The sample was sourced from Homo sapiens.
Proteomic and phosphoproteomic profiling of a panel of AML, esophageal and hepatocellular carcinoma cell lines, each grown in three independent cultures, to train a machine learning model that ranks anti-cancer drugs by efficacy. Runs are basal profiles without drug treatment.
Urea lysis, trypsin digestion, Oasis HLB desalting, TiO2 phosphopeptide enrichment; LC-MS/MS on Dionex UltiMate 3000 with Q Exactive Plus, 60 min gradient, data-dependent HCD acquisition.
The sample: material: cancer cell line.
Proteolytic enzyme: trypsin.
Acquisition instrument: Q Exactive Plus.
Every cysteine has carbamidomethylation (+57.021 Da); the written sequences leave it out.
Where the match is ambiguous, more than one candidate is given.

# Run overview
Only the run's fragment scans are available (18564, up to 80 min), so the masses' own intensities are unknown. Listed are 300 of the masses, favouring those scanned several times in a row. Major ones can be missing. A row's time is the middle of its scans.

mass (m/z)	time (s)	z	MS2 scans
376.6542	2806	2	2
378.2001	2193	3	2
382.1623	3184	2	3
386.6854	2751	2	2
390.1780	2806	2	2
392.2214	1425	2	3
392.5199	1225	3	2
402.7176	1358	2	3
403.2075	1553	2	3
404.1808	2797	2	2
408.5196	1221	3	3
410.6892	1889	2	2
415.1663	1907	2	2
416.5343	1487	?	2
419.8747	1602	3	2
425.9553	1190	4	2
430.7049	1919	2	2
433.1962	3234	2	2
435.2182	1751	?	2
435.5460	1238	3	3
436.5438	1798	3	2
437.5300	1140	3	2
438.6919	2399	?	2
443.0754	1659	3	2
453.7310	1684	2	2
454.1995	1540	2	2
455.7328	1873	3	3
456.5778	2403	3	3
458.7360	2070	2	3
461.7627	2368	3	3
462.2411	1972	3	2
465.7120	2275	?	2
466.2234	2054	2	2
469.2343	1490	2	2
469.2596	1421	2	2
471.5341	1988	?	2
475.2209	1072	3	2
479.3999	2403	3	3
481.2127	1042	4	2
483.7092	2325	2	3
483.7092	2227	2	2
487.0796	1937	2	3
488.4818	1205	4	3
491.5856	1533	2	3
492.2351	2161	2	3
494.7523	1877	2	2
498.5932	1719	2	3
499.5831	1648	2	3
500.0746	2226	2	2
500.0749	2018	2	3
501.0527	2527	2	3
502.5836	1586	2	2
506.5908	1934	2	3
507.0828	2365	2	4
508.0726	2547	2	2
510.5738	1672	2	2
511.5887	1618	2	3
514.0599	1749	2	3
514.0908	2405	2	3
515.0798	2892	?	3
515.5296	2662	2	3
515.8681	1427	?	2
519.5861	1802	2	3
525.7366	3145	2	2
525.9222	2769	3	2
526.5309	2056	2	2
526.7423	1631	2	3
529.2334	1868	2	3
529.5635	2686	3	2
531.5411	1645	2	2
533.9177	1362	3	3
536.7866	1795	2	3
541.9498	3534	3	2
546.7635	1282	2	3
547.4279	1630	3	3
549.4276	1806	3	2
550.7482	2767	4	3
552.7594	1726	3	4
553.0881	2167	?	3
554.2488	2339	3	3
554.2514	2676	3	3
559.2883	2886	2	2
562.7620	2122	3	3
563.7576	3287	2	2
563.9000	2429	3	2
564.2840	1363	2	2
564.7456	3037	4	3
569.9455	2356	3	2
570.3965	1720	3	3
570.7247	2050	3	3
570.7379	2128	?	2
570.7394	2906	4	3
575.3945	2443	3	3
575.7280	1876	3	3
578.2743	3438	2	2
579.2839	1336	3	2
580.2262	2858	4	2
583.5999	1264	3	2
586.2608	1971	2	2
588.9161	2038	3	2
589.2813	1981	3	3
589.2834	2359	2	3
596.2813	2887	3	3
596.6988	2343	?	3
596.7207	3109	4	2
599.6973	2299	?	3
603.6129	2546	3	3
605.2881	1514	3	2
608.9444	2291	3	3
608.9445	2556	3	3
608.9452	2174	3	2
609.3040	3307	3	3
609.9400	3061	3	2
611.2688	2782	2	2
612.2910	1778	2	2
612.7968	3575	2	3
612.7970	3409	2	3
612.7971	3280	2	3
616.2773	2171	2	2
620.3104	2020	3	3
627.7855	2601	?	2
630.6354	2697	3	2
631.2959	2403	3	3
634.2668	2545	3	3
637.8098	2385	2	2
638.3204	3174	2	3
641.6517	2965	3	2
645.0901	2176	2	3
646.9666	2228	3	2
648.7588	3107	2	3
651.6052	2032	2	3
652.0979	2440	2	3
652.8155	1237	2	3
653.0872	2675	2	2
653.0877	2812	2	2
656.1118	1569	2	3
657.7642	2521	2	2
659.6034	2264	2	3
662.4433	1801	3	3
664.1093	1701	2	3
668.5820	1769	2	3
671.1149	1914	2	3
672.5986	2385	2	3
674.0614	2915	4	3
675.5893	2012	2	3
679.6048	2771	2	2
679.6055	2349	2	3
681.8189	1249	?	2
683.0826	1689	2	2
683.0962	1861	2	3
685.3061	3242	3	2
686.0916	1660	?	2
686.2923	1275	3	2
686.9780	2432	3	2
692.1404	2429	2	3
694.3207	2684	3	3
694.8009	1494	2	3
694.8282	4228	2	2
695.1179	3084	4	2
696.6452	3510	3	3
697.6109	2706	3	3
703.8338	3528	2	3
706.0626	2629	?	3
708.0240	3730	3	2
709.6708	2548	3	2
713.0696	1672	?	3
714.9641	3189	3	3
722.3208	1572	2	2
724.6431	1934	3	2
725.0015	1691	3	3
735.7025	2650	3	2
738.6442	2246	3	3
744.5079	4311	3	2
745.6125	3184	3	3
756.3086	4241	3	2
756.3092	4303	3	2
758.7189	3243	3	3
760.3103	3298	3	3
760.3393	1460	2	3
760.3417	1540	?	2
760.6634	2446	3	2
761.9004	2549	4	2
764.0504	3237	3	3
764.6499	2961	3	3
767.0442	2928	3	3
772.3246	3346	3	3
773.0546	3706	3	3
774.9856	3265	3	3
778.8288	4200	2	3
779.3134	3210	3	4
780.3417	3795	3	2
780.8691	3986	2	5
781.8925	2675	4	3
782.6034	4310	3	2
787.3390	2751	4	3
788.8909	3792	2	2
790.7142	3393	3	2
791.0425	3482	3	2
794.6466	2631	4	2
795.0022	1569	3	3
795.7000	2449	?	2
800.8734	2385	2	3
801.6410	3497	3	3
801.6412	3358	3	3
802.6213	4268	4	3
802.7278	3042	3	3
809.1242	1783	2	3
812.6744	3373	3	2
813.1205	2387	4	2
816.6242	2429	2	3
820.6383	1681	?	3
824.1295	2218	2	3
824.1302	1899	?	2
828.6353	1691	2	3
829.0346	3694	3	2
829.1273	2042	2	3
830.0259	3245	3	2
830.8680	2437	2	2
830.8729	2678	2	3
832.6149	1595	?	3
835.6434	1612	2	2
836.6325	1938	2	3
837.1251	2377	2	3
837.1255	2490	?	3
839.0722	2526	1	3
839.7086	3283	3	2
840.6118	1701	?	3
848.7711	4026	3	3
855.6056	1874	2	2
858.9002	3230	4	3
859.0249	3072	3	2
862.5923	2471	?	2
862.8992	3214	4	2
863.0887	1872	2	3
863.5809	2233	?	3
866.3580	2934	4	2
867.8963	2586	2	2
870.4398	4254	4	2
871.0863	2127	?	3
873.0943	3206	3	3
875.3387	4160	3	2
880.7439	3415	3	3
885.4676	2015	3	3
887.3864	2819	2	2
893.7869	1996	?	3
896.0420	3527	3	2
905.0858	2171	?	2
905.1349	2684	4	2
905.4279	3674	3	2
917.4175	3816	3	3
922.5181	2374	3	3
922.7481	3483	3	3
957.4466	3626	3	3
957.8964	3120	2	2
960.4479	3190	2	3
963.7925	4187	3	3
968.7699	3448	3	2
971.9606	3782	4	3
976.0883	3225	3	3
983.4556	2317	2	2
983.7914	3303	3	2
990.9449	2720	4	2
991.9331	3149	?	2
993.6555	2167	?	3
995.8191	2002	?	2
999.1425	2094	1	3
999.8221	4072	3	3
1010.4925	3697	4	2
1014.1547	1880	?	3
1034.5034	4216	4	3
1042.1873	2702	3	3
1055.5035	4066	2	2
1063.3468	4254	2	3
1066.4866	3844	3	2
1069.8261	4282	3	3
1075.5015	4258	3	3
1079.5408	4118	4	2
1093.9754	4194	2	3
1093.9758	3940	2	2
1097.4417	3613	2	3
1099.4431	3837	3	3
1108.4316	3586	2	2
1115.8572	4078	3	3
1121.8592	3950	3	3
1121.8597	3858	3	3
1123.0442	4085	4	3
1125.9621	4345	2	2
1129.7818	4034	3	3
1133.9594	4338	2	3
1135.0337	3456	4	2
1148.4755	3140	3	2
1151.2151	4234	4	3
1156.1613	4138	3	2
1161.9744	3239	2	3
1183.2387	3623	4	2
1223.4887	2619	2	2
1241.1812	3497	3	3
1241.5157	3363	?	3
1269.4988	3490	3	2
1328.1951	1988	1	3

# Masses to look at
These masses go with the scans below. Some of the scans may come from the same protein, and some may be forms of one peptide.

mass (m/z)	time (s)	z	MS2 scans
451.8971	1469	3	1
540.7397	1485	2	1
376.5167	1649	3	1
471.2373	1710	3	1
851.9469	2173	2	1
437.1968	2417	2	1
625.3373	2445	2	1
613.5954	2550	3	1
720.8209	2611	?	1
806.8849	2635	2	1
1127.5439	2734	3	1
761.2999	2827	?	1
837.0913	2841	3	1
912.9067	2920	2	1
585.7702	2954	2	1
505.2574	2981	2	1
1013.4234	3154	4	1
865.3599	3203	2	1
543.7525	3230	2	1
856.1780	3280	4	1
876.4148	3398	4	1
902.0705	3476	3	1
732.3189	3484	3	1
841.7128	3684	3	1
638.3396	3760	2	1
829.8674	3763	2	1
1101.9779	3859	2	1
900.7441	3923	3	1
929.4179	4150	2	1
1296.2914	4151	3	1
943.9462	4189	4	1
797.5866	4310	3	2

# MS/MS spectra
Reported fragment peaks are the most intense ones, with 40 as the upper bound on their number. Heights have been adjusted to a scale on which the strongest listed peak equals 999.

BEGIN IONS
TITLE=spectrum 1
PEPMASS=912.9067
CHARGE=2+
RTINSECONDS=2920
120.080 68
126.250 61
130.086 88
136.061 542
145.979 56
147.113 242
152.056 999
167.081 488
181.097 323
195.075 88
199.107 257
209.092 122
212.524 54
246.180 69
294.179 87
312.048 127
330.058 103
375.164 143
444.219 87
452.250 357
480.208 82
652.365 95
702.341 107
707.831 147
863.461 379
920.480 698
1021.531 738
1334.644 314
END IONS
Assignments:
| m/z | ion |
|---|---|
| 1021.531 | y10 |
| 920.480 | y9 |
| 863.461 | y8 |
| 452.250 | y4 |
| 1334.644 | y13 |
| 199.107 | a2 |
| 147.113 | y1 |
| 209.092 | b2-H2O |
| 702.341 | y14-H3PO4(2+) |
| 652.365 | y6 |
| 130.086 | y1-NH3 |
| 294.179 | y2 |
| 120.080 | immonium F |
Leading candidate: EPPS[Phospho]PSETGPNSLGTFK [confident, 98%]

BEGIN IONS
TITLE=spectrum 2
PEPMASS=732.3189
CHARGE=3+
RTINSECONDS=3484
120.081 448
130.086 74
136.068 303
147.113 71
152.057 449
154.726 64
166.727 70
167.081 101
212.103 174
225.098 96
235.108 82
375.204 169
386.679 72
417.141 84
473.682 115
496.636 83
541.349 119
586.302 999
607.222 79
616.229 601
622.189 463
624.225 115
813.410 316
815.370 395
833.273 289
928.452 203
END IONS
Assignments:
| m/z | ion |
|---|---|
| 586.302 | y5 |
| 622.189 | b5 |
| 120.081 | immonium F |
| 815.370 | y7 |
| 833.273 | b7 |
| 928.452 | y8 |
| 212.103 | int PN |
| 375.204 | y3 |
| 473.682 | b8(2+) |
| 225.098 | b2 |
| 417.141 | b7(2+) |
| 235.108 | int SF |
| 130.086 | y1-NH3 |
| 147.113 | y1 |
Leading candidate: SHS[Phospho]TEPNLSSFLNDPNPMK [leaning, 65%]; else SHST[Phospho]EPNLSSFLNDPNPMK [doubtful, 20%]; else S[Phospho]HSTEPNLSSFLNDPNPMK [doubtful, 15%]
Same sequence; the site is what is uncertain.

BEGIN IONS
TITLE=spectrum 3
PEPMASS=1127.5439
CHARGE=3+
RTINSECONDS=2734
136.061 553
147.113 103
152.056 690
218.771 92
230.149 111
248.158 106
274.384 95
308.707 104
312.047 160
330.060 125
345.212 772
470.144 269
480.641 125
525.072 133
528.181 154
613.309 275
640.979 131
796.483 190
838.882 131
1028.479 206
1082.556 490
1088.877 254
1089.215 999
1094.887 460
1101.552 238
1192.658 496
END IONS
Assignments:
| m/z | ion |
|---|---|
| 345.212 | y3 |
| 1192.658 | y12 |
| 1082.556 | b12-H3PO4 |
| 1094.887 | parent-H3PO4(3+) |
| 613.309 | b7 |
| 796.483 | y7 |
| 230.149 | y2-H2O |
| 248.158 | y2 |
| 147.113 | y1 |
Leading candidate: RGAAAADLLSSS[Phospho]PESQHGGTQSPGGGQPLLQPTK [doubtful, 30%]; else RGAAAADLLSSSPESQHGGTQS[Phospho]PGGGQPLLQPTK [doubtful, 15%]; else RGAAAADLLS[Phospho]SSPESQHGGTQSPGGGQPLLQPTK [doubtful, 5%]; else RGAAAADLLSS[Phospho]SPESQHGGTQSPGGGQPLLQPTK [doubtful, 5%]
Same sequence; the site is what is uncertain.

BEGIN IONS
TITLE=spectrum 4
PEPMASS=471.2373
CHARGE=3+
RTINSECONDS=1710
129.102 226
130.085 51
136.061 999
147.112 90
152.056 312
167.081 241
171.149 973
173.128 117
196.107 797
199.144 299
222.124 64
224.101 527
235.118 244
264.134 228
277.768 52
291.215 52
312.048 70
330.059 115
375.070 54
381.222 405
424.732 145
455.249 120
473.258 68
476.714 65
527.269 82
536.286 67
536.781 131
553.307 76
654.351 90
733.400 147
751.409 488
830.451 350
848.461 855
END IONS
Assignments:
| m/z | ion |
|---|---|
| 171.149 | a2 |
| 848.461 | y8 |
| 751.409 | y7 |
| 381.222 | y3 |
| 830.451 | y8-H2O |
| 199.144 | b2 |
| 235.118 | int PH |
| 129.102 | y1-H2O |
| 733.400 | y7-H2O |
| 424.732 | y8(2+) |
| 654.351 | y6 |
| 147.112 | y1 |
| 553.307 | y5 |
| 473.258 | y9(2+) |
| 536.286 | y5-NH3 |
| 130.085 | y1-NH3 |
Leading candidate: VVTS[Phospho]PPPTTAPHK [fairly confident, 85%]; else VVT[Phospho]SPPPTTAPHK [doubtful, 15%]
Same sequence; the site is what is uncertain.

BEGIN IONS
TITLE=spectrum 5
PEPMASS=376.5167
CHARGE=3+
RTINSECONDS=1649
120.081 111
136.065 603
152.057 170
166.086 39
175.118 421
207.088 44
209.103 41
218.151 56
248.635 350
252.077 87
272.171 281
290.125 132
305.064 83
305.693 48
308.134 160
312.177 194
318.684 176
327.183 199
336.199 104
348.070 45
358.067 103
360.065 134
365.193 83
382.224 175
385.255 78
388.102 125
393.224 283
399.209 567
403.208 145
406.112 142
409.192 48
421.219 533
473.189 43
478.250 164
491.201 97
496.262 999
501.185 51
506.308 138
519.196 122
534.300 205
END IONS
Assignments:
| m/z | ion |
|---|---|
| 496.262 | y4 |
| 399.209 | y3 |
| 421.219 | b4-H3PO4 |
| 175.118 | y1 |
| 248.635 | y4(2+) |
| 534.300 | b5-H3PO4 |
| 312.177 | y2 |
| 478.250 | y4-H2O |
| 308.134 | b3-H3PO4 |
| 406.112 | b3 |
| 388.102 | b3-H2O |
| 519.196 | b4 |
| 491.201 | a4 |
| 305.064 | b2 |
| 501.185 | b4-H2O |
| 207.088 | b2-H3PO4 |
Leading candidate: S[Phospho]HTLLPSHR [confident, 99%]

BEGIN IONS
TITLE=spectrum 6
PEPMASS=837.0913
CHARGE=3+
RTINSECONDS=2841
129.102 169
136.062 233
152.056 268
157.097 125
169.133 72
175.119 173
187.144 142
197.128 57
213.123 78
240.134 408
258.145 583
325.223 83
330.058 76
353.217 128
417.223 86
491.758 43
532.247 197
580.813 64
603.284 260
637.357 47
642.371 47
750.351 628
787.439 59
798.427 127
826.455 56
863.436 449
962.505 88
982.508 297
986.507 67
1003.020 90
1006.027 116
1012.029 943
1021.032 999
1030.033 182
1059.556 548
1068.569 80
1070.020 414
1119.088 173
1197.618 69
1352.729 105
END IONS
Assignments:
| m/z | ion |
|---|---|
| 1021.032 | y19-H3PO4(2+) |
| 750.351 | y7 |
| 258.145 | b3 |
| 1059.556 | y10 |
| 863.436 | y8 |
| 1070.020 | y19(2+) |
| 240.134 | b3-H2O |
| 603.284 | y6 |
| 532.247 | y5 |
| 175.119 | y1 |
| 1119.088 | b22-H3PO4(2+) |
| 129.102 | a2 |
| 353.217 | b4-H2O |
| 157.097 | b2 |
| 1352.729 | b13-H3PO4 |
| 962.505 | y9 |
| 417.223 | int PYR |
| 169.133 | int PV-CO |
| 787.439 | b7 |
| 197.128 | int PV |
| 642.371 | int PYRPK |
Leading candidate: GVTIPYRPKPSSS[Phospho]PVIFAGGQDR [leaning, 70%]; else GVTIPYRPKPS[Phospho]SSPVIFAGGQDR [doubtful, 15%]; else GVTIPYRPKPSS[Phospho]SPVIFAGGQDR [doubtful, 10%]
Same sequence; the site is what is uncertain.

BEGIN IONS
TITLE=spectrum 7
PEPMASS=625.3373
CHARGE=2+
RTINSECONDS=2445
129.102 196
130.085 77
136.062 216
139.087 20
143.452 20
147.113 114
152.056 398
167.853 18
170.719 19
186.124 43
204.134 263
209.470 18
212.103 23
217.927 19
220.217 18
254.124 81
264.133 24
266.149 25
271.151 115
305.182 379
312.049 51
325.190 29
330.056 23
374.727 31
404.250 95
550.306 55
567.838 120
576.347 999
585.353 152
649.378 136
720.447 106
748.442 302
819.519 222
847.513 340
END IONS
Assignments:
| m/z | ion |
|---|---|
| 576.347 | parent-H3PO4(2+) |
| 305.182 | y3 |
| 847.513 | b8-H3PO4 |
| 748.442 | b7-H3PO4 |
| 204.134 | y2 |
| 129.102 | y1-H2O |
| 649.378 | b6-H3PO4 |
| 271.151 | b2 |
| 147.113 | y1 |
| 404.250 | y4 |
| 254.124 | b2-NH3 |
| 130.085 | y1-NH3 |
| 550.306 | b5-H3PO4 |
| 186.124 | y2-H2O |
| 374.727 | b7-H3PO4(2+) |
| 325.190 | b6-H3PO4(2+) |
Leading candidate: NRPLS[Phospho]VVVTGK [confident, 99%]

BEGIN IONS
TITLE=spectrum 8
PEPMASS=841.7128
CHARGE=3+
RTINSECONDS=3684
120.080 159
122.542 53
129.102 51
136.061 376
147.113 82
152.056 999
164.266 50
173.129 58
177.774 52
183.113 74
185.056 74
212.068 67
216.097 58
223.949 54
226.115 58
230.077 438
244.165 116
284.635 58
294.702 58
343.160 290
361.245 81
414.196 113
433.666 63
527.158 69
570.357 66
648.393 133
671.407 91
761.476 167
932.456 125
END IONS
Assignments:
| m/z | ion |
|---|---|
| 230.077 | b2 |
| 343.160 | b3 |
| 120.080 | immonium F |
| 932.456 | y7 |
| 414.196 | b4 |
| 671.407 | y6-H3PO4 |
| 147.113 | y1 |
| 212.068 | b2-H2O |
| 570.357 | y5-H3PO4 |
| 129.102 | y1-H2O |
Leading candidate: DNLAQQSFNMEQANYTIQS[Phospho]LK [fairly confident, 85%]; else DNLAQQSFNMEQANYT[Phospho]IQSLK [doubtful, 5%]
Same sequence; the site is what is uncertain.

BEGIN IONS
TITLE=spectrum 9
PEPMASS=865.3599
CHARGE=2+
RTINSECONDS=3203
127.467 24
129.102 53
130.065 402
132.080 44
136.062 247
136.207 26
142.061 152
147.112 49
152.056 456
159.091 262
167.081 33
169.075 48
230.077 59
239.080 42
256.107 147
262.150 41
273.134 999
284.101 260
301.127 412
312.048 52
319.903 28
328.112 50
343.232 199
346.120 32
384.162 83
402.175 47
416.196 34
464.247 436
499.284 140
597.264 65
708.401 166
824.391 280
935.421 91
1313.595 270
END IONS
Assignments:
| m/z | ion |
|---|---|
| 273.134 | a2 |
| 301.127 | b2 |
| 824.391 | y8 |
| 159.091 | immonium W |
| 284.101 | b2-NH3 |
| 343.232 | y3 |
| 499.284 | y5-H3PO4 |
| 935.421 | y9-H2O |
| 384.162 | b3-H2O |
| 597.264 | y5 |
| 129.102 | y1-H2O |
| 328.112 | int TED-H2O |
| 147.112 | y1 |
| 402.175 | b3 |
| 346.120 | int TED |
Leading candidate: NWTEDMEGGISS[Phospho]PVK [leaning, 75%]; else NWTEDMEGGIS[Phospho]SPVK [doubtful, 15%]
Same sequence; the site is what is uncertain.

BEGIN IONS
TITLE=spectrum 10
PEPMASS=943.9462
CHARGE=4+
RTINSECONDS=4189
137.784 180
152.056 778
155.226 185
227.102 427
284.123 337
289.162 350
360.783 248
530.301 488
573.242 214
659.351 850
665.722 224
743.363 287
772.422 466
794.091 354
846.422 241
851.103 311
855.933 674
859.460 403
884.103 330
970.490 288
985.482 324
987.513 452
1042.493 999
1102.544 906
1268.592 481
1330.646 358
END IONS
Assignments:
| m/z | ion |
|---|---|
| 1042.493 | b11 |
| 1102.544 | y9 |
| 659.351 | y5 |
| 855.933 | y15-H3PO4(2+) |
| 530.301 | y4 |
| 1268.592 | b13 |
| 772.422 | y6 |
| 987.513 | y8 |
| 227.102 | int PE |
| 859.460 | y7 |
| 1330.646 | y11 |
| 289.162 | y2 |
| 284.123 | int GPE |
| 985.482 | b10 |
| 970.490 | y8-NH3 |
| 743.363 | b7 |
Leading candidate: FPGDQVVNGAGPELSTGPSPGS[Phospho]PTLDIDQSIEQLNR [tentative, 60%]; else FPGDQVVNGAGPELSTGPS[Phospho]PGSPTLDIDQSIEQLNR [doubtful, 15%]; else FPGDQVVNGAGPELSTGPSPGSPT[Phospho]LDIDQSIEQLNR [doubtful, 5%]
Same sequence; the site is what is uncertain.

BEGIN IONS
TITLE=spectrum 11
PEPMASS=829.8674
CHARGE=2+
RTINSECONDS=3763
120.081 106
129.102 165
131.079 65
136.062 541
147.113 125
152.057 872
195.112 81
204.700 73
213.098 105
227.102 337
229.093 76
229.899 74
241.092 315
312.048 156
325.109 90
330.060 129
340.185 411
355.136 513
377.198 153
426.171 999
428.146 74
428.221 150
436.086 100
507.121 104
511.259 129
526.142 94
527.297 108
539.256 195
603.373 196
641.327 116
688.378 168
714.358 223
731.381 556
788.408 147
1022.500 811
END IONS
Assignments: none
Leading candidate: unassigned

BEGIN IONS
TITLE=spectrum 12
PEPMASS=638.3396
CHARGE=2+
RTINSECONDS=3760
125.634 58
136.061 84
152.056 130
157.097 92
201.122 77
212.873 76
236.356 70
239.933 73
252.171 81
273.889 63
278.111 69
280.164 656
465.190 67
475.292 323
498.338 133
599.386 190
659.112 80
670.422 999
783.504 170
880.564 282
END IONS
Assignments:
| m/z | ion |
|---|---|
| 670.422 | y6 |
| 475.292 | y9-H3PO4(2+) |
| 880.564 | y8 |
| 599.386 | y5 |
| 783.504 | y7 |
| 498.338 | y4 |
| 201.122 | a2 |
Leading candidate: DLS[Phospho]PLATPIIR [confident, 99%]

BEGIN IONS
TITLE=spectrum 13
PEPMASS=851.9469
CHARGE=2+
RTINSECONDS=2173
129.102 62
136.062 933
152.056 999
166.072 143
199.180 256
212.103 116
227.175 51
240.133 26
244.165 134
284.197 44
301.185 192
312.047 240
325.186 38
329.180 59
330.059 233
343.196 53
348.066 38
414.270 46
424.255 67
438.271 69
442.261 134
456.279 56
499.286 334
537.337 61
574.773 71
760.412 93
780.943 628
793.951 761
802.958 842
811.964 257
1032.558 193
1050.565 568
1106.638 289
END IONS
Assignments:
| m/z | ion |
|---|---|
| 802.958 | parent-H3PO4(2+) |
| 1050.565 | y10-H3PO4 |
| 499.286 | y5 |
| 1106.638 | b11-H3PO4 |
| 199.180 | a2 |
| 301.185 | y3 |
| 244.165 | y2 |
| 574.773 | y10(2+) |
| 438.271 | b5-H2O |
| 129.102 | y1-H2O |
| 537.337 | b6-H2O |
| 329.180 | int GTAV |
| 456.279 | b5 |
| 343.196 | int IGTA |
| 227.175 | b2 |
| 284.197 | b3 |
| 325.186 | int VPQ |
Leading candidate: LIGTAVPQRTS[Phospho]PTGPK [leaning, 75%]; else LIGTAVPQRT[Phospho]SPTGPK [doubtful, 15%]
Same sequence; the site is what is uncertain.

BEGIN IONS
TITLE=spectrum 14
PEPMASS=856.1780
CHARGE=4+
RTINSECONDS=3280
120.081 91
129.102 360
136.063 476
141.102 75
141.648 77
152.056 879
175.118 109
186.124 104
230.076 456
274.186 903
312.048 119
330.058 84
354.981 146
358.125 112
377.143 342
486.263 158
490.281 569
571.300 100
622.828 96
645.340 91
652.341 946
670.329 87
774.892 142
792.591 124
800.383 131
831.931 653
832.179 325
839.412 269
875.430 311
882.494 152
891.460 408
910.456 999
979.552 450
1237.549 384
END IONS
Assignments:
| m/z | ion |
|---|---|
| 910.456 | b17(2+) |
| 652.341 | y6-H3PO4 |
| 274.186 | y2 |
| 891.460 | b25(3+) |
| 839.412 | b15(2+) |
| 486.263 | y4 |
| 774.892 | b14(2+) |
| 175.118 | y1 |
| 120.081 | immonium F |
Leading candidate: ERPQPVQAFSSALHEAAPSQLEGKLPS[Phospho]PDVR [tentative, 60%]

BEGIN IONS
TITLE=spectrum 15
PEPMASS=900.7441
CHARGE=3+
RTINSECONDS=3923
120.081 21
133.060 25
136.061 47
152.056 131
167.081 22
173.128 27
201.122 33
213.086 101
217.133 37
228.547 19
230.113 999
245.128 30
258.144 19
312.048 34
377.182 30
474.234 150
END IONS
Assignments:
| m/z | ion |
|---|---|
| 230.113 | y2 |
| 474.234 | y4 |
| 213.086 | y2-NH3 |
| 217.133 | int PF-CO |
| 201.122 | b2 |
| 245.128 | int PF |
| 377.182 | y3 |
| 173.128 | a2 |
| 133.060 | y1 |
| 120.081 | immonium F |
| 258.144 | b3 |
Leading candidate: SLGSVS[Phospho]PSSSGFSSPHSGSTISIPFPN [doubtful, 20%]; else SLGSVSPSSSGFSS[Phospho]PHSGSTISIPFPN [doubtful, 10%]; else SLGS[Phospho]VSPSSSGFSSPHSGSTISIPFPN [doubtful, 5%]
Same sequence; the site is what is uncertain.

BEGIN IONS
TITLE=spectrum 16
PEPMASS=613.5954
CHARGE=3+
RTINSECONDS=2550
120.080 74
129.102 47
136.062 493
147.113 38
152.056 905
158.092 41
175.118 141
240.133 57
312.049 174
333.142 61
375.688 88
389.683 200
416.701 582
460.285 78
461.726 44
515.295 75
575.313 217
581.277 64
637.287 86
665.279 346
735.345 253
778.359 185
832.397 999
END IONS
Assignments:
| m/z | ion |
|---|---|
| 832.397 | y7 |
| 416.701 | y7(2+) |
| 665.279 | b6-H3PO4 |
| 735.345 | y6 |
| 575.313 | y5 |
| 389.683 | b7-H3PO4(2+) |
| 778.359 | b7-H3PO4 |
| 175.118 | y1 |
| 460.285 | y4 |
| 120.080 | immonium F |
| 333.142 | b6-H3PO4(2+) |
| 158.092 | y1-NH3 |
Leading candidate: SFS[Phospho]SHHLMPCDTLAR [doubtful, 35%]; else S[Phospho]FSSHHLMPCDTLAR [doubtful, 35%]; else SFSS[Phospho]HHLMPCDTLAR [doubtful, 25%]
Same sequence; the site is what is uncertain.

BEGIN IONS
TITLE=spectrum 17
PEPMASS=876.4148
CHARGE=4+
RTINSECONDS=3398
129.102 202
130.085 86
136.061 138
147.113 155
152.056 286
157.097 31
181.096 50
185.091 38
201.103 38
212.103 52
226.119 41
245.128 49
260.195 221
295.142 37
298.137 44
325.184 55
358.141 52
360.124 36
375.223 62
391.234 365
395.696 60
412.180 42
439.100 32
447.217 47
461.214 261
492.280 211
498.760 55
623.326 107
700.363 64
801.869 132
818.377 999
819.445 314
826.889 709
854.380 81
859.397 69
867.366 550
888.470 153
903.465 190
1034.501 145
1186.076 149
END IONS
Assignments:
| m/z | ion |
|---|---|
| 391.234 | y3 |
| 819.445 | y7 |
| 461.214 | b8(2+) |
| 492.280 | y4 |
| 129.102 | y1-H2O |
| 147.113 | y1 |
| 888.470 | y8-H3PO4 |
| 1034.501 | b9 |
| 623.326 | y5 |
| 130.085 | y1-NH3 |
| 325.184 | int LPN |
| 358.141 | b3 |
| 298.137 | int PEA |
| 412.180 | int PEAN |
| 201.103 | a2 |
Leading candidate: MPEANQLHLPNLNSQVDSPSSEKS[Phospho]PVMTPFK [leaning, 75%]; else MPEANQLHLPNLNSQVDS[Phospho]PSSEKSPVMTPFK [doubtful, 10%]
Same sequence; the site is what is uncertain.

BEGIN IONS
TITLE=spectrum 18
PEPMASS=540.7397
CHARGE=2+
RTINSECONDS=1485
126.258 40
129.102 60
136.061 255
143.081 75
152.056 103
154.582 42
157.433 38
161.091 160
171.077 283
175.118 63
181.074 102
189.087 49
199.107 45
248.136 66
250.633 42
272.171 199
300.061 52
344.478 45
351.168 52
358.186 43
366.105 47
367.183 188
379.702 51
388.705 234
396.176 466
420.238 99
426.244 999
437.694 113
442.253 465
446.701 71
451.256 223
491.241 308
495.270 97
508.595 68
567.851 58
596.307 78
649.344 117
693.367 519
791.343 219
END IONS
Assignments:
| m/z | ion |
|---|---|
| 426.244 | y4 |
| 693.367 | y7-H3PO4 |
| 396.176 | y7(2+) |
| 171.077 | b2-H2O |
| 791.343 | y7 |
| 272.171 | y2 |
| 161.091 | a2 |
| 437.694 | y8-H2O(2+) |
| 495.270 | y5-H3PO4 |
| 596.307 | y6-H3PO4 |
| 446.701 | y8(2+) |
| 248.136 | y5-H3PO4(2+) |
| 175.118 | y1 |
| 189.087 | b2 |
| 366.105 | int PTS[Phospho] |
| 199.107 | int TP |
Leading candidate: TSTPTS[Phospho]PGPR [confident, 98%]

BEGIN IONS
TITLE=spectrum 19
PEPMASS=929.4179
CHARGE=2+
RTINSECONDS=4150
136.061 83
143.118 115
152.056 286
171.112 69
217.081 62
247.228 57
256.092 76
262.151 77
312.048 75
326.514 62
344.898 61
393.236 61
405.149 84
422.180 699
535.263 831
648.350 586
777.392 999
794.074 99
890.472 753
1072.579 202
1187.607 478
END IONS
Assignments:
| m/z | ion |
|---|---|
| 777.392 | y6 |
| 535.263 | y4 |
| 890.472 | y7 |
| 422.180 | y3 |
| 648.350 | y5 |
| 1187.607 | y10-H3PO4 |
| 1072.579 | y9-H3PO4 |
| 143.118 | a2 |
| 405.149 | y3-NH3 |
| 262.151 | y2 |
| 171.112 | b2 |
| 217.081 | int TD |
Leading candidate: GLGTDEDS[Phospho]LIEIICSR [confident, 99%]

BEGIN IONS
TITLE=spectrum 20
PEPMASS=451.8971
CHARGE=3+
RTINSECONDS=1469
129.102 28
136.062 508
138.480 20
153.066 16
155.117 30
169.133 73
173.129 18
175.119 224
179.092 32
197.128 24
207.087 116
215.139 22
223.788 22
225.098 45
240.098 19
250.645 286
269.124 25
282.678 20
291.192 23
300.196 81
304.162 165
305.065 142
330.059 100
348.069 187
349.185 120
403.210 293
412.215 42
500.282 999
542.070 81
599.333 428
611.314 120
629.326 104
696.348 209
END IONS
Assignments:
| m/z | ion |
|---|---|
| 500.282 | y4 |
| 250.645 | y4(2+) |
| 175.119 | y1 |
| 304.162 | y2 |
| 611.314 | y5-H2O |
| 629.326 | y5 |
| 169.133 | int PV-CO |
| 129.102 | b2(2+) |
| 197.128 | int PV |
Leading candidate: KKSTS[Phospho]LEPVER [tentative, 45%]; else KKS[Phospho]TSLEPVER [doubtful, 30%]; else KKST[Phospho]SLEPVER [doubtful, 25%]
Same sequence; the site is what is uncertain.

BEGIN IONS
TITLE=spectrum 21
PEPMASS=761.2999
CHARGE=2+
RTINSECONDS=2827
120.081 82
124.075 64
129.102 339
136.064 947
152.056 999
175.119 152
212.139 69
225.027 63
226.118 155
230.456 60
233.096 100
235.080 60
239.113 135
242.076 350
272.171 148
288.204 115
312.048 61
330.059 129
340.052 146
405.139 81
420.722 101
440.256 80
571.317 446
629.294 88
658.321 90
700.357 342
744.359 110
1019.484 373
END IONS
Assignments:
| m/z | ion |
|---|---|
| 571.317 | y5 |
| 1019.484 | y9 |
| 242.076 | b3-H3PO4 |
| 700.357 | y6 |
| 175.119 | y1 |
| 340.052 | b3 |
| 288.204 | y2 |
| 405.139 | b4-H3PO4 |
| 225.027 | b2 |
Leading candidate: S[Phospho]GDYSTMEGPELR [confident, 99%]

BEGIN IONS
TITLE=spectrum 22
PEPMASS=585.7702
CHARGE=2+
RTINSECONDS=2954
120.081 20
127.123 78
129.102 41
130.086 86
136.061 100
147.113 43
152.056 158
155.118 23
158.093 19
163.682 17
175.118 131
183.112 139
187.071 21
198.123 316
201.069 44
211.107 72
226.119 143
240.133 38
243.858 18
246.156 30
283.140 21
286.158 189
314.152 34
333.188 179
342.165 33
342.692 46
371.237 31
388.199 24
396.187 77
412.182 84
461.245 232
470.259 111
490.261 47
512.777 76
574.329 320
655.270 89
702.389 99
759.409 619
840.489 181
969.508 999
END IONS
Assignments:
| m/z | ion |
|---|---|
| 759.409 | y7 |
| 574.329 | y5 |
| 461.245 | y4 |
| 333.188 | y3 |
| 175.118 | y1 |
| 702.389 | y6 |
| 342.692 | y6-H2O(2+) |
| 201.069 | b2-H3PO4 |
| 314.152 | b3-H3PO4 |
| 246.156 | y2 |
| 158.093 | y1-NH3 |
Leading candidate: MS[Phospho]LGQLQSAR [confident, 99%]

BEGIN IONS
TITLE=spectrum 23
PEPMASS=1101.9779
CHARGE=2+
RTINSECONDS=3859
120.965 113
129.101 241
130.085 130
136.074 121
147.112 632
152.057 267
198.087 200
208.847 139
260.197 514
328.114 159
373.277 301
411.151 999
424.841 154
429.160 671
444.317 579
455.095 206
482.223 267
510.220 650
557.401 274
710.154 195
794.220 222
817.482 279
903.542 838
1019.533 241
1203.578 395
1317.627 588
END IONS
Assignments:
| m/z | ion |
|---|---|
| 429.160 | b4-NH3 |
| 147.112 | y1 |
| 1317.627 | y12-H3PO4 |
| 444.317 | y4 |
| 260.197 | y2 |
| 1203.578 | y11-H3PO4 |
| 373.277 | y3 |
| 817.482 | y7 |
| 557.401 | y5 |
| 129.101 | y1-H2O |
| 1019.533 | y9 |
| 198.087 | b2-H2O |
| 328.114 | b3-NH3 |
| 130.085 | y1-NH3 |
Leading candidate: QSETVDQNS[Phospho]DSDEMLAILK [fairly confident, 90%]; else QSETVDQNSDS[Phospho]DEMLAILK [doubtful, 5%]
Same sequence; the site is what is uncertain.

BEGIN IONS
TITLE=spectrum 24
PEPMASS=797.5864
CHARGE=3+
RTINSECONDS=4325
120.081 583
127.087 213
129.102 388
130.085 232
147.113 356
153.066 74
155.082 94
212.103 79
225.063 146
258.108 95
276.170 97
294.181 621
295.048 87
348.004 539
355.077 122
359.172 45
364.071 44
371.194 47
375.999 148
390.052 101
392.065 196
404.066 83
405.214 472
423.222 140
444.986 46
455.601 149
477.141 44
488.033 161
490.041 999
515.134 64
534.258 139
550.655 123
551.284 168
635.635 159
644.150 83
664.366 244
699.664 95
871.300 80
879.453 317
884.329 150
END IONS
Assignments: none
Leading candidate: none found

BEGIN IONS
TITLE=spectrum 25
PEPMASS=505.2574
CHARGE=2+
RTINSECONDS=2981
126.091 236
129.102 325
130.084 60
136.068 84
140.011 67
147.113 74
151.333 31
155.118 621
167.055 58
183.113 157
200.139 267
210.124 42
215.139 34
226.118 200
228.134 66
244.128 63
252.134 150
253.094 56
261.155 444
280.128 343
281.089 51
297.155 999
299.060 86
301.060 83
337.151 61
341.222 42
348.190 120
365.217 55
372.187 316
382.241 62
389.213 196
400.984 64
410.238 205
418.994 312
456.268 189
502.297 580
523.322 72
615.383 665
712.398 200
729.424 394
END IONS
Assignments:
| m/z | ion |
|---|---|
| 297.155 | b3-H3PO4 |
| 615.383 | y5 |
| 502.297 | y4 |
| 261.155 | y2 |
| 729.424 | y6 |
| 129.102 | y1-H2O |
| 372.187 | y3-NH3 |
| 200.139 | int LN-CO |
| 410.238 | b4-H3PO4 |
| 712.398 | y6-NH3 |
| 389.213 | y3 |
| 456.268 | parent-H3PO4(2+) |
| 183.113 | b2-H3PO4 |
| 147.113 | y1 |
| 523.322 | b5-H3PO4 |
| 140.011 | a1 |
| 228.134 | int LN |
| 244.128 | y2-NH3 |
| 253.094 | a2 |
| 365.217 | y6(2+) |
| 281.089 | b2 |
Leading candidate: S[Phospho]LNLLQNK [confident, 99%]

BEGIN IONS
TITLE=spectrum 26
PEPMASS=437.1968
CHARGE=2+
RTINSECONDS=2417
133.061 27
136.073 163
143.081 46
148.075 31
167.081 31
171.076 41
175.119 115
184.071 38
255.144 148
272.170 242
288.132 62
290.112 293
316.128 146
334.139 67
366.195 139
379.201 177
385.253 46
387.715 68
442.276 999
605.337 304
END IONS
Assignments:
| m/z | ion |
|---|---|
| 442.276 | y4 |
| 605.337 | y5 |
| 272.170 | y2 |
| 136.073 | immonium Y |
| 255.144 | y2-NH3 |
| 175.119 | y1 |
| 334.139 | b3-H3PO4 |
| 385.253 | y3 |
| 171.076 | b2-H3PO4 |
Leading candidate: S[Phospho]TYGIPR [leaning, 65%]; else ST[Phospho]YGIPR [doubtful, 35%]
Same sequence; the site is what is uncertain.

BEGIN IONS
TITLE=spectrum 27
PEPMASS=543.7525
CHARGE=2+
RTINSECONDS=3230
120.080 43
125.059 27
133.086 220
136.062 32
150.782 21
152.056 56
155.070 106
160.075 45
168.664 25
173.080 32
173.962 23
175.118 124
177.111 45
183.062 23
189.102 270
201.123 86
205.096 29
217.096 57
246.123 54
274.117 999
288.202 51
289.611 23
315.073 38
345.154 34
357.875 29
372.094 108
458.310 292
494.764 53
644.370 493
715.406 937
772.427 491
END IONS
Assignments:
| m/z | ion |
|---|---|
| 274.117 | b3-H3PO4 |
| 715.406 | y7 |
| 644.370 | y6 |
| 772.427 | y8 |
| 458.310 | y4 |
| 175.118 | y1 |
| 372.094 | b3 |
| 217.096 | b2-H3PO4 |
| 494.764 | parent-H3PO4(2+) |
| 288.202 | y2 |
| 120.080 | immonium F |
| 315.073 | b2 |
| 345.154 | b4-H3PO4 |
| 205.096 | int FG |
Leading candidate: S[Phospho]FGAGEGLLR [confident, 99%]

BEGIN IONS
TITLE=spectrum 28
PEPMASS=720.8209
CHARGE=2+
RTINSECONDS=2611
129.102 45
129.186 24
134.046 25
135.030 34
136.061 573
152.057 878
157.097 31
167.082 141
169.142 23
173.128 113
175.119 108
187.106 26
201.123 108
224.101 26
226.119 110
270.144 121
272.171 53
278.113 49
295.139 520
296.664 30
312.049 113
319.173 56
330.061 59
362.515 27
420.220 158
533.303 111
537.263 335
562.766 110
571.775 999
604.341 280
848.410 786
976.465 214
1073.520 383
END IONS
Assignments:
| m/z | ion |
|---|---|
| 571.775 | y11-H3PO4(2+) |
| 848.410 | y8 |
| 1073.520 | y10 |
| 537.263 | y10(2+) |
| 604.341 | y6 |
| 976.465 | y9 |
| 420.220 | y4 |
| 270.144 | b3-H3PO4 |
| 173.128 | a2 |
| 533.303 | y5 |
| 226.119 | int PQ |
| 175.119 | y1 |
| 201.123 | b2 |
| 319.173 | y3 |
Leading candidate: SLS[Phospho]PQEDALTGSR [confident, 99%]

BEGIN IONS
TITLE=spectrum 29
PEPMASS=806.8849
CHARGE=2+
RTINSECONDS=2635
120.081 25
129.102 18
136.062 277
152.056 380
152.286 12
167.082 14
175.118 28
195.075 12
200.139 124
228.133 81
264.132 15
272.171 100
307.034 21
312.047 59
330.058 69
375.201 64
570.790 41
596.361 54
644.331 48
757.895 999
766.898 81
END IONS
Assignments:
| m/z | ion |
|---|---|
| 757.895 | parent-H3PO4(2+) |
| 200.139 | a2 |
| 272.171 | y2 |
| 228.133 | b2 |
| 375.201 | b3 |
| 596.361 | y5 |
| 644.331 | y12-H3PO4(2+) |
| 175.118 | y1 |
| 120.081 | immonium F |
Leading candidate: NIFYSGPAS[Phospho]PARPR [leaning, 70%]; else NIFYS[Phospho]GPASPARPR [doubtful, 10%]
Same sequence; the site is what is uncertain.

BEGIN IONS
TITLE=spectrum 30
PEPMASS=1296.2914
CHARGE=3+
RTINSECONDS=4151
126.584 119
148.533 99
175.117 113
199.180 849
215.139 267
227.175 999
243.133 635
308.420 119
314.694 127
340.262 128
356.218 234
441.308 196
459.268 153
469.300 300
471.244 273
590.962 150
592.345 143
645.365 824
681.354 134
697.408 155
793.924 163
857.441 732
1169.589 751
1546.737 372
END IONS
Assignments:
| m/z | ion |
|---|---|
| 227.175 | b2 |
| 199.180 | a2 |
| 645.365 | y7 |
| 1169.589 | y13-H3PO4 |
| 857.441 | y9 |
| 243.133 | int LE |
| 1546.737 | y30(2+) |
| 469.300 | b4 |
| 471.244 | int LELD |
| 215.139 | int LE-CO |
| 356.218 | int ILE |
| 441.308 | a4 |
| 697.408 | b6 |
| 459.268 | y5 |
| 340.262 | b3 |
| 175.117 | y1 |
Leading candidate: LILELDPTFEPIPTHM[Oxidation]NALGSQANGSVS[Phospho]PDSVGGGLR selected as M+1 [leaning, 70%]; else LILELDPTFEPIPTHM[Oxidation]NALGSQANGS[Phospho]VSPDSVGGGLR selected as M+1 [doubtful, 15%]
Same sequence; the site is what is uncertain.

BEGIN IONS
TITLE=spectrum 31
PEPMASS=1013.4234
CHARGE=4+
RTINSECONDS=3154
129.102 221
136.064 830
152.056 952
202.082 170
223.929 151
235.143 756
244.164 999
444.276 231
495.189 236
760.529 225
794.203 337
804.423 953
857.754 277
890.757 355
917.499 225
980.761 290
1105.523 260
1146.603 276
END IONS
Assignments:
| m/z | ion |
|---|---|
| 244.164 | y2 |
| 804.423 | y7 |
| 235.143 | a2 |
| 1146.603 | y10 |
| 444.276 | y4 |
| 917.499 | y8 |
| 129.102 | y1-H2O |
| 202.082 | int SN |
Leading candidate: YVES[Phospho]DDEKPLDDETVNEDASNENSENDITMQSLPK [doubtful, 20%]; else YVESDDEKPLDDETVNEDASNENS[Phospho]ENDITMQSLPK [doubtful, 15%]; else YVESDDEKPLDDETVNEDAS[Phospho]NENSENDITMQSLPK [doubtful, 15%]; else YVESDDEKPLDDET[Phospho]VNEDASNENSENDITMQSLPK [doubtful, 10%]
Same sequence; the site is what is uncertain.

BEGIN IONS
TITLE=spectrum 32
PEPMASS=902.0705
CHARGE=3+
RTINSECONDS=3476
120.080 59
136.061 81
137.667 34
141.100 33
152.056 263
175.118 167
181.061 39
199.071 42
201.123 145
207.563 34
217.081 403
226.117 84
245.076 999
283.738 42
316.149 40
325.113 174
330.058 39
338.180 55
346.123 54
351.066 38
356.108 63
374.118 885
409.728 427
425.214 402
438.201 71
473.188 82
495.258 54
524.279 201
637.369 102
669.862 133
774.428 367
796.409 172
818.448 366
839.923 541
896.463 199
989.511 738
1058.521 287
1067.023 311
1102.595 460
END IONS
Assignments:
| m/z | ion |
|---|---|
| 245.076 | b2 |
| 374.118 | b3 |
| 989.511 | y8 |
| 839.923 | y15(2+) |
| 1102.595 | y9 |
| 217.081 | a2 |
| 425.214 | y3 |
| 774.428 | y6 |
| 524.279 | y4 |
| 896.463 | y16(2+) |
| 796.409 | y14(2+) |
| 175.118 | y1 |
| 201.123 | int IS |
| 637.369 | y5 |
| 473.188 | b4 |
| 356.108 | b3-H2O |
| 338.180 | y2 |
| 346.123 | a3 |
| 495.258 | y8(2+) |
| 316.149 | int EVS |
Leading candidate: DEEVSS[Phospho]ADISSSSEVISQHLVSYR [tentative, 55%]; else DEEVS[Phospho]SADISSSSEVISQHLVSYR [tentative, 45%]
Same sequence; the site is what is uncertain.

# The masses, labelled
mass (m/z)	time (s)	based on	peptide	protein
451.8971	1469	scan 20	KKSTS[Phospho]LEPVER (site uncertain)	AFAP1L2
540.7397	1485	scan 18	TSTPTS[Phospho]PGPR	ATXN2L
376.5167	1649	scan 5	S[Phospho]HTLLPSHR	ACIN1
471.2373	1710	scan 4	VVTS[Phospho]PPPTTAPHK (site uncertain)	ADD1
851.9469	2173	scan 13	LIGTAVPQRTS[Phospho]PTGPK (site uncertain)	MAPRE3
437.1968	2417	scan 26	S[Phospho]TYGIPR (site uncertain)	GTF2I
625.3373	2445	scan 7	NRPLS[Phospho]VVVTGK	AFAP1L2
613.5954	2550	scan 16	SFS[Phospho]SHHLMPCDTLAR (site uncertain)	ARHGAP23
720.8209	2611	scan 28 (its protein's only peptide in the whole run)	SLS[Phospho]PQEDALTGSR	MOCOS (rests on one peptide)
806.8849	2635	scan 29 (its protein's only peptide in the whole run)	NIFYSGPAS[Phospho]PARPR (uncertain)	ATAD2, if the peptide is right (rests on one peptide)
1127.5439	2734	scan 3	RGAAAADLLSSS[Phospho]PESQHGGTQSPGGGQPLLQPTK (only a guess)	PTPN23, if the peptide is right
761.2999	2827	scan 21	S[Phospho]GDYSTMEGPELR	ARHGAP39
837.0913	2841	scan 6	GVTIPYRPKPSSS[Phospho]PVIFAGGQDR (site uncertain)	PCBP2
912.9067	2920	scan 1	EPPS[Phospho]PSETGPNSLGTFK	ARHGAP29
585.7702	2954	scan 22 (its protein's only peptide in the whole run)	MS[Phospho]LGQLQSAR	LMCD1 (rests on one peptide)
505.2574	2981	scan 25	S[Phospho]LNLLQNK	RIPK2
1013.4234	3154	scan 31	YVES[Phospho]DDEKPLDDETVNEDASNENSENDITMQSLPK (only a guess)	ATRX, if the peptide is right
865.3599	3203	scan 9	NWTEDMEGGISS[Phospho]PVK (site uncertain)	NFIC
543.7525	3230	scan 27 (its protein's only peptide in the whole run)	S[Phospho]FGAGEGLLR	ARHGEF17 (rests on one peptide)
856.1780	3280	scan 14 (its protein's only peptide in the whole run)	ERPQPVQAFSSALHEAAPSQLEGKLPS[Phospho]PDVR (uncertain)	C1orf198, if the peptide is right (rests on one peptide)
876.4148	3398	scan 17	MPEANQLHLPNLNSQVDSPSSEKS[Phospho]PVMTPFK (site uncertain)	a variant or close relative of LIMCH1
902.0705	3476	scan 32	DEEVSS[Phospho]ADISSSSEVISQHLVSYR (site uncertain)	TPR
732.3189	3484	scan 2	SHS[Phospho]TEPNLSSFLNDPNPMK (site uncertain)	LIMCH1
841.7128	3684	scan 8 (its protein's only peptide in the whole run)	DNLAQQSFNMEQANYTIQS[Phospho]LK (site uncertain)	CHMP5 (rests on one peptide)
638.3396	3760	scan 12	DLS[Phospho]PLATPIIR	ATF2
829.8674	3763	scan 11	unassigned	-
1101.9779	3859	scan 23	QSETVDQNS[Phospho]DSDEMLAILK (site uncertain)	ATRX
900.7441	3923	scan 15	SLGSVS[Phospho]PSSSGFSSPHSGSTISIPFPN (only a guess)	TNS3, if the peptide is right
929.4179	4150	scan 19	GLGTDEDS[Phospho]LIEIICSR	ANXA2 (or a close relative)
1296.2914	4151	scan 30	LILELDPTFEPIPTHM[Oxidation]NALGSQANGSVS[Phospho]PDSVGGGLR selected as M+1 (site uncertain)	TNS3
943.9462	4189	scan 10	FPGDQVVNGAGPELSTGPSPGS[Phospho]PTLDIDQSIEQLNR (site uncertain)	TNS3
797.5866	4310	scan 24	unassigned	-

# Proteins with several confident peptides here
- Scans 2 and 17: 2 peptides of LIM and calponin homology domains-containing protein 1 (LIMCH1, Q9UPQ0) or of its close relatives.
- Scans 7 and 20: 2 peptides of Actin filament-associated protein 1-like 2 (AFAP1L2, Q8N4X5). These scans cover residues 342-352 and 792-802 of its 818 residues.
- Scans 10 and 30: 2 peptides of Tensin-3 (TNS3, Q68CZ2). These scans cover residues 669-741 of its 1445 residues. Scan 15 may belong here too.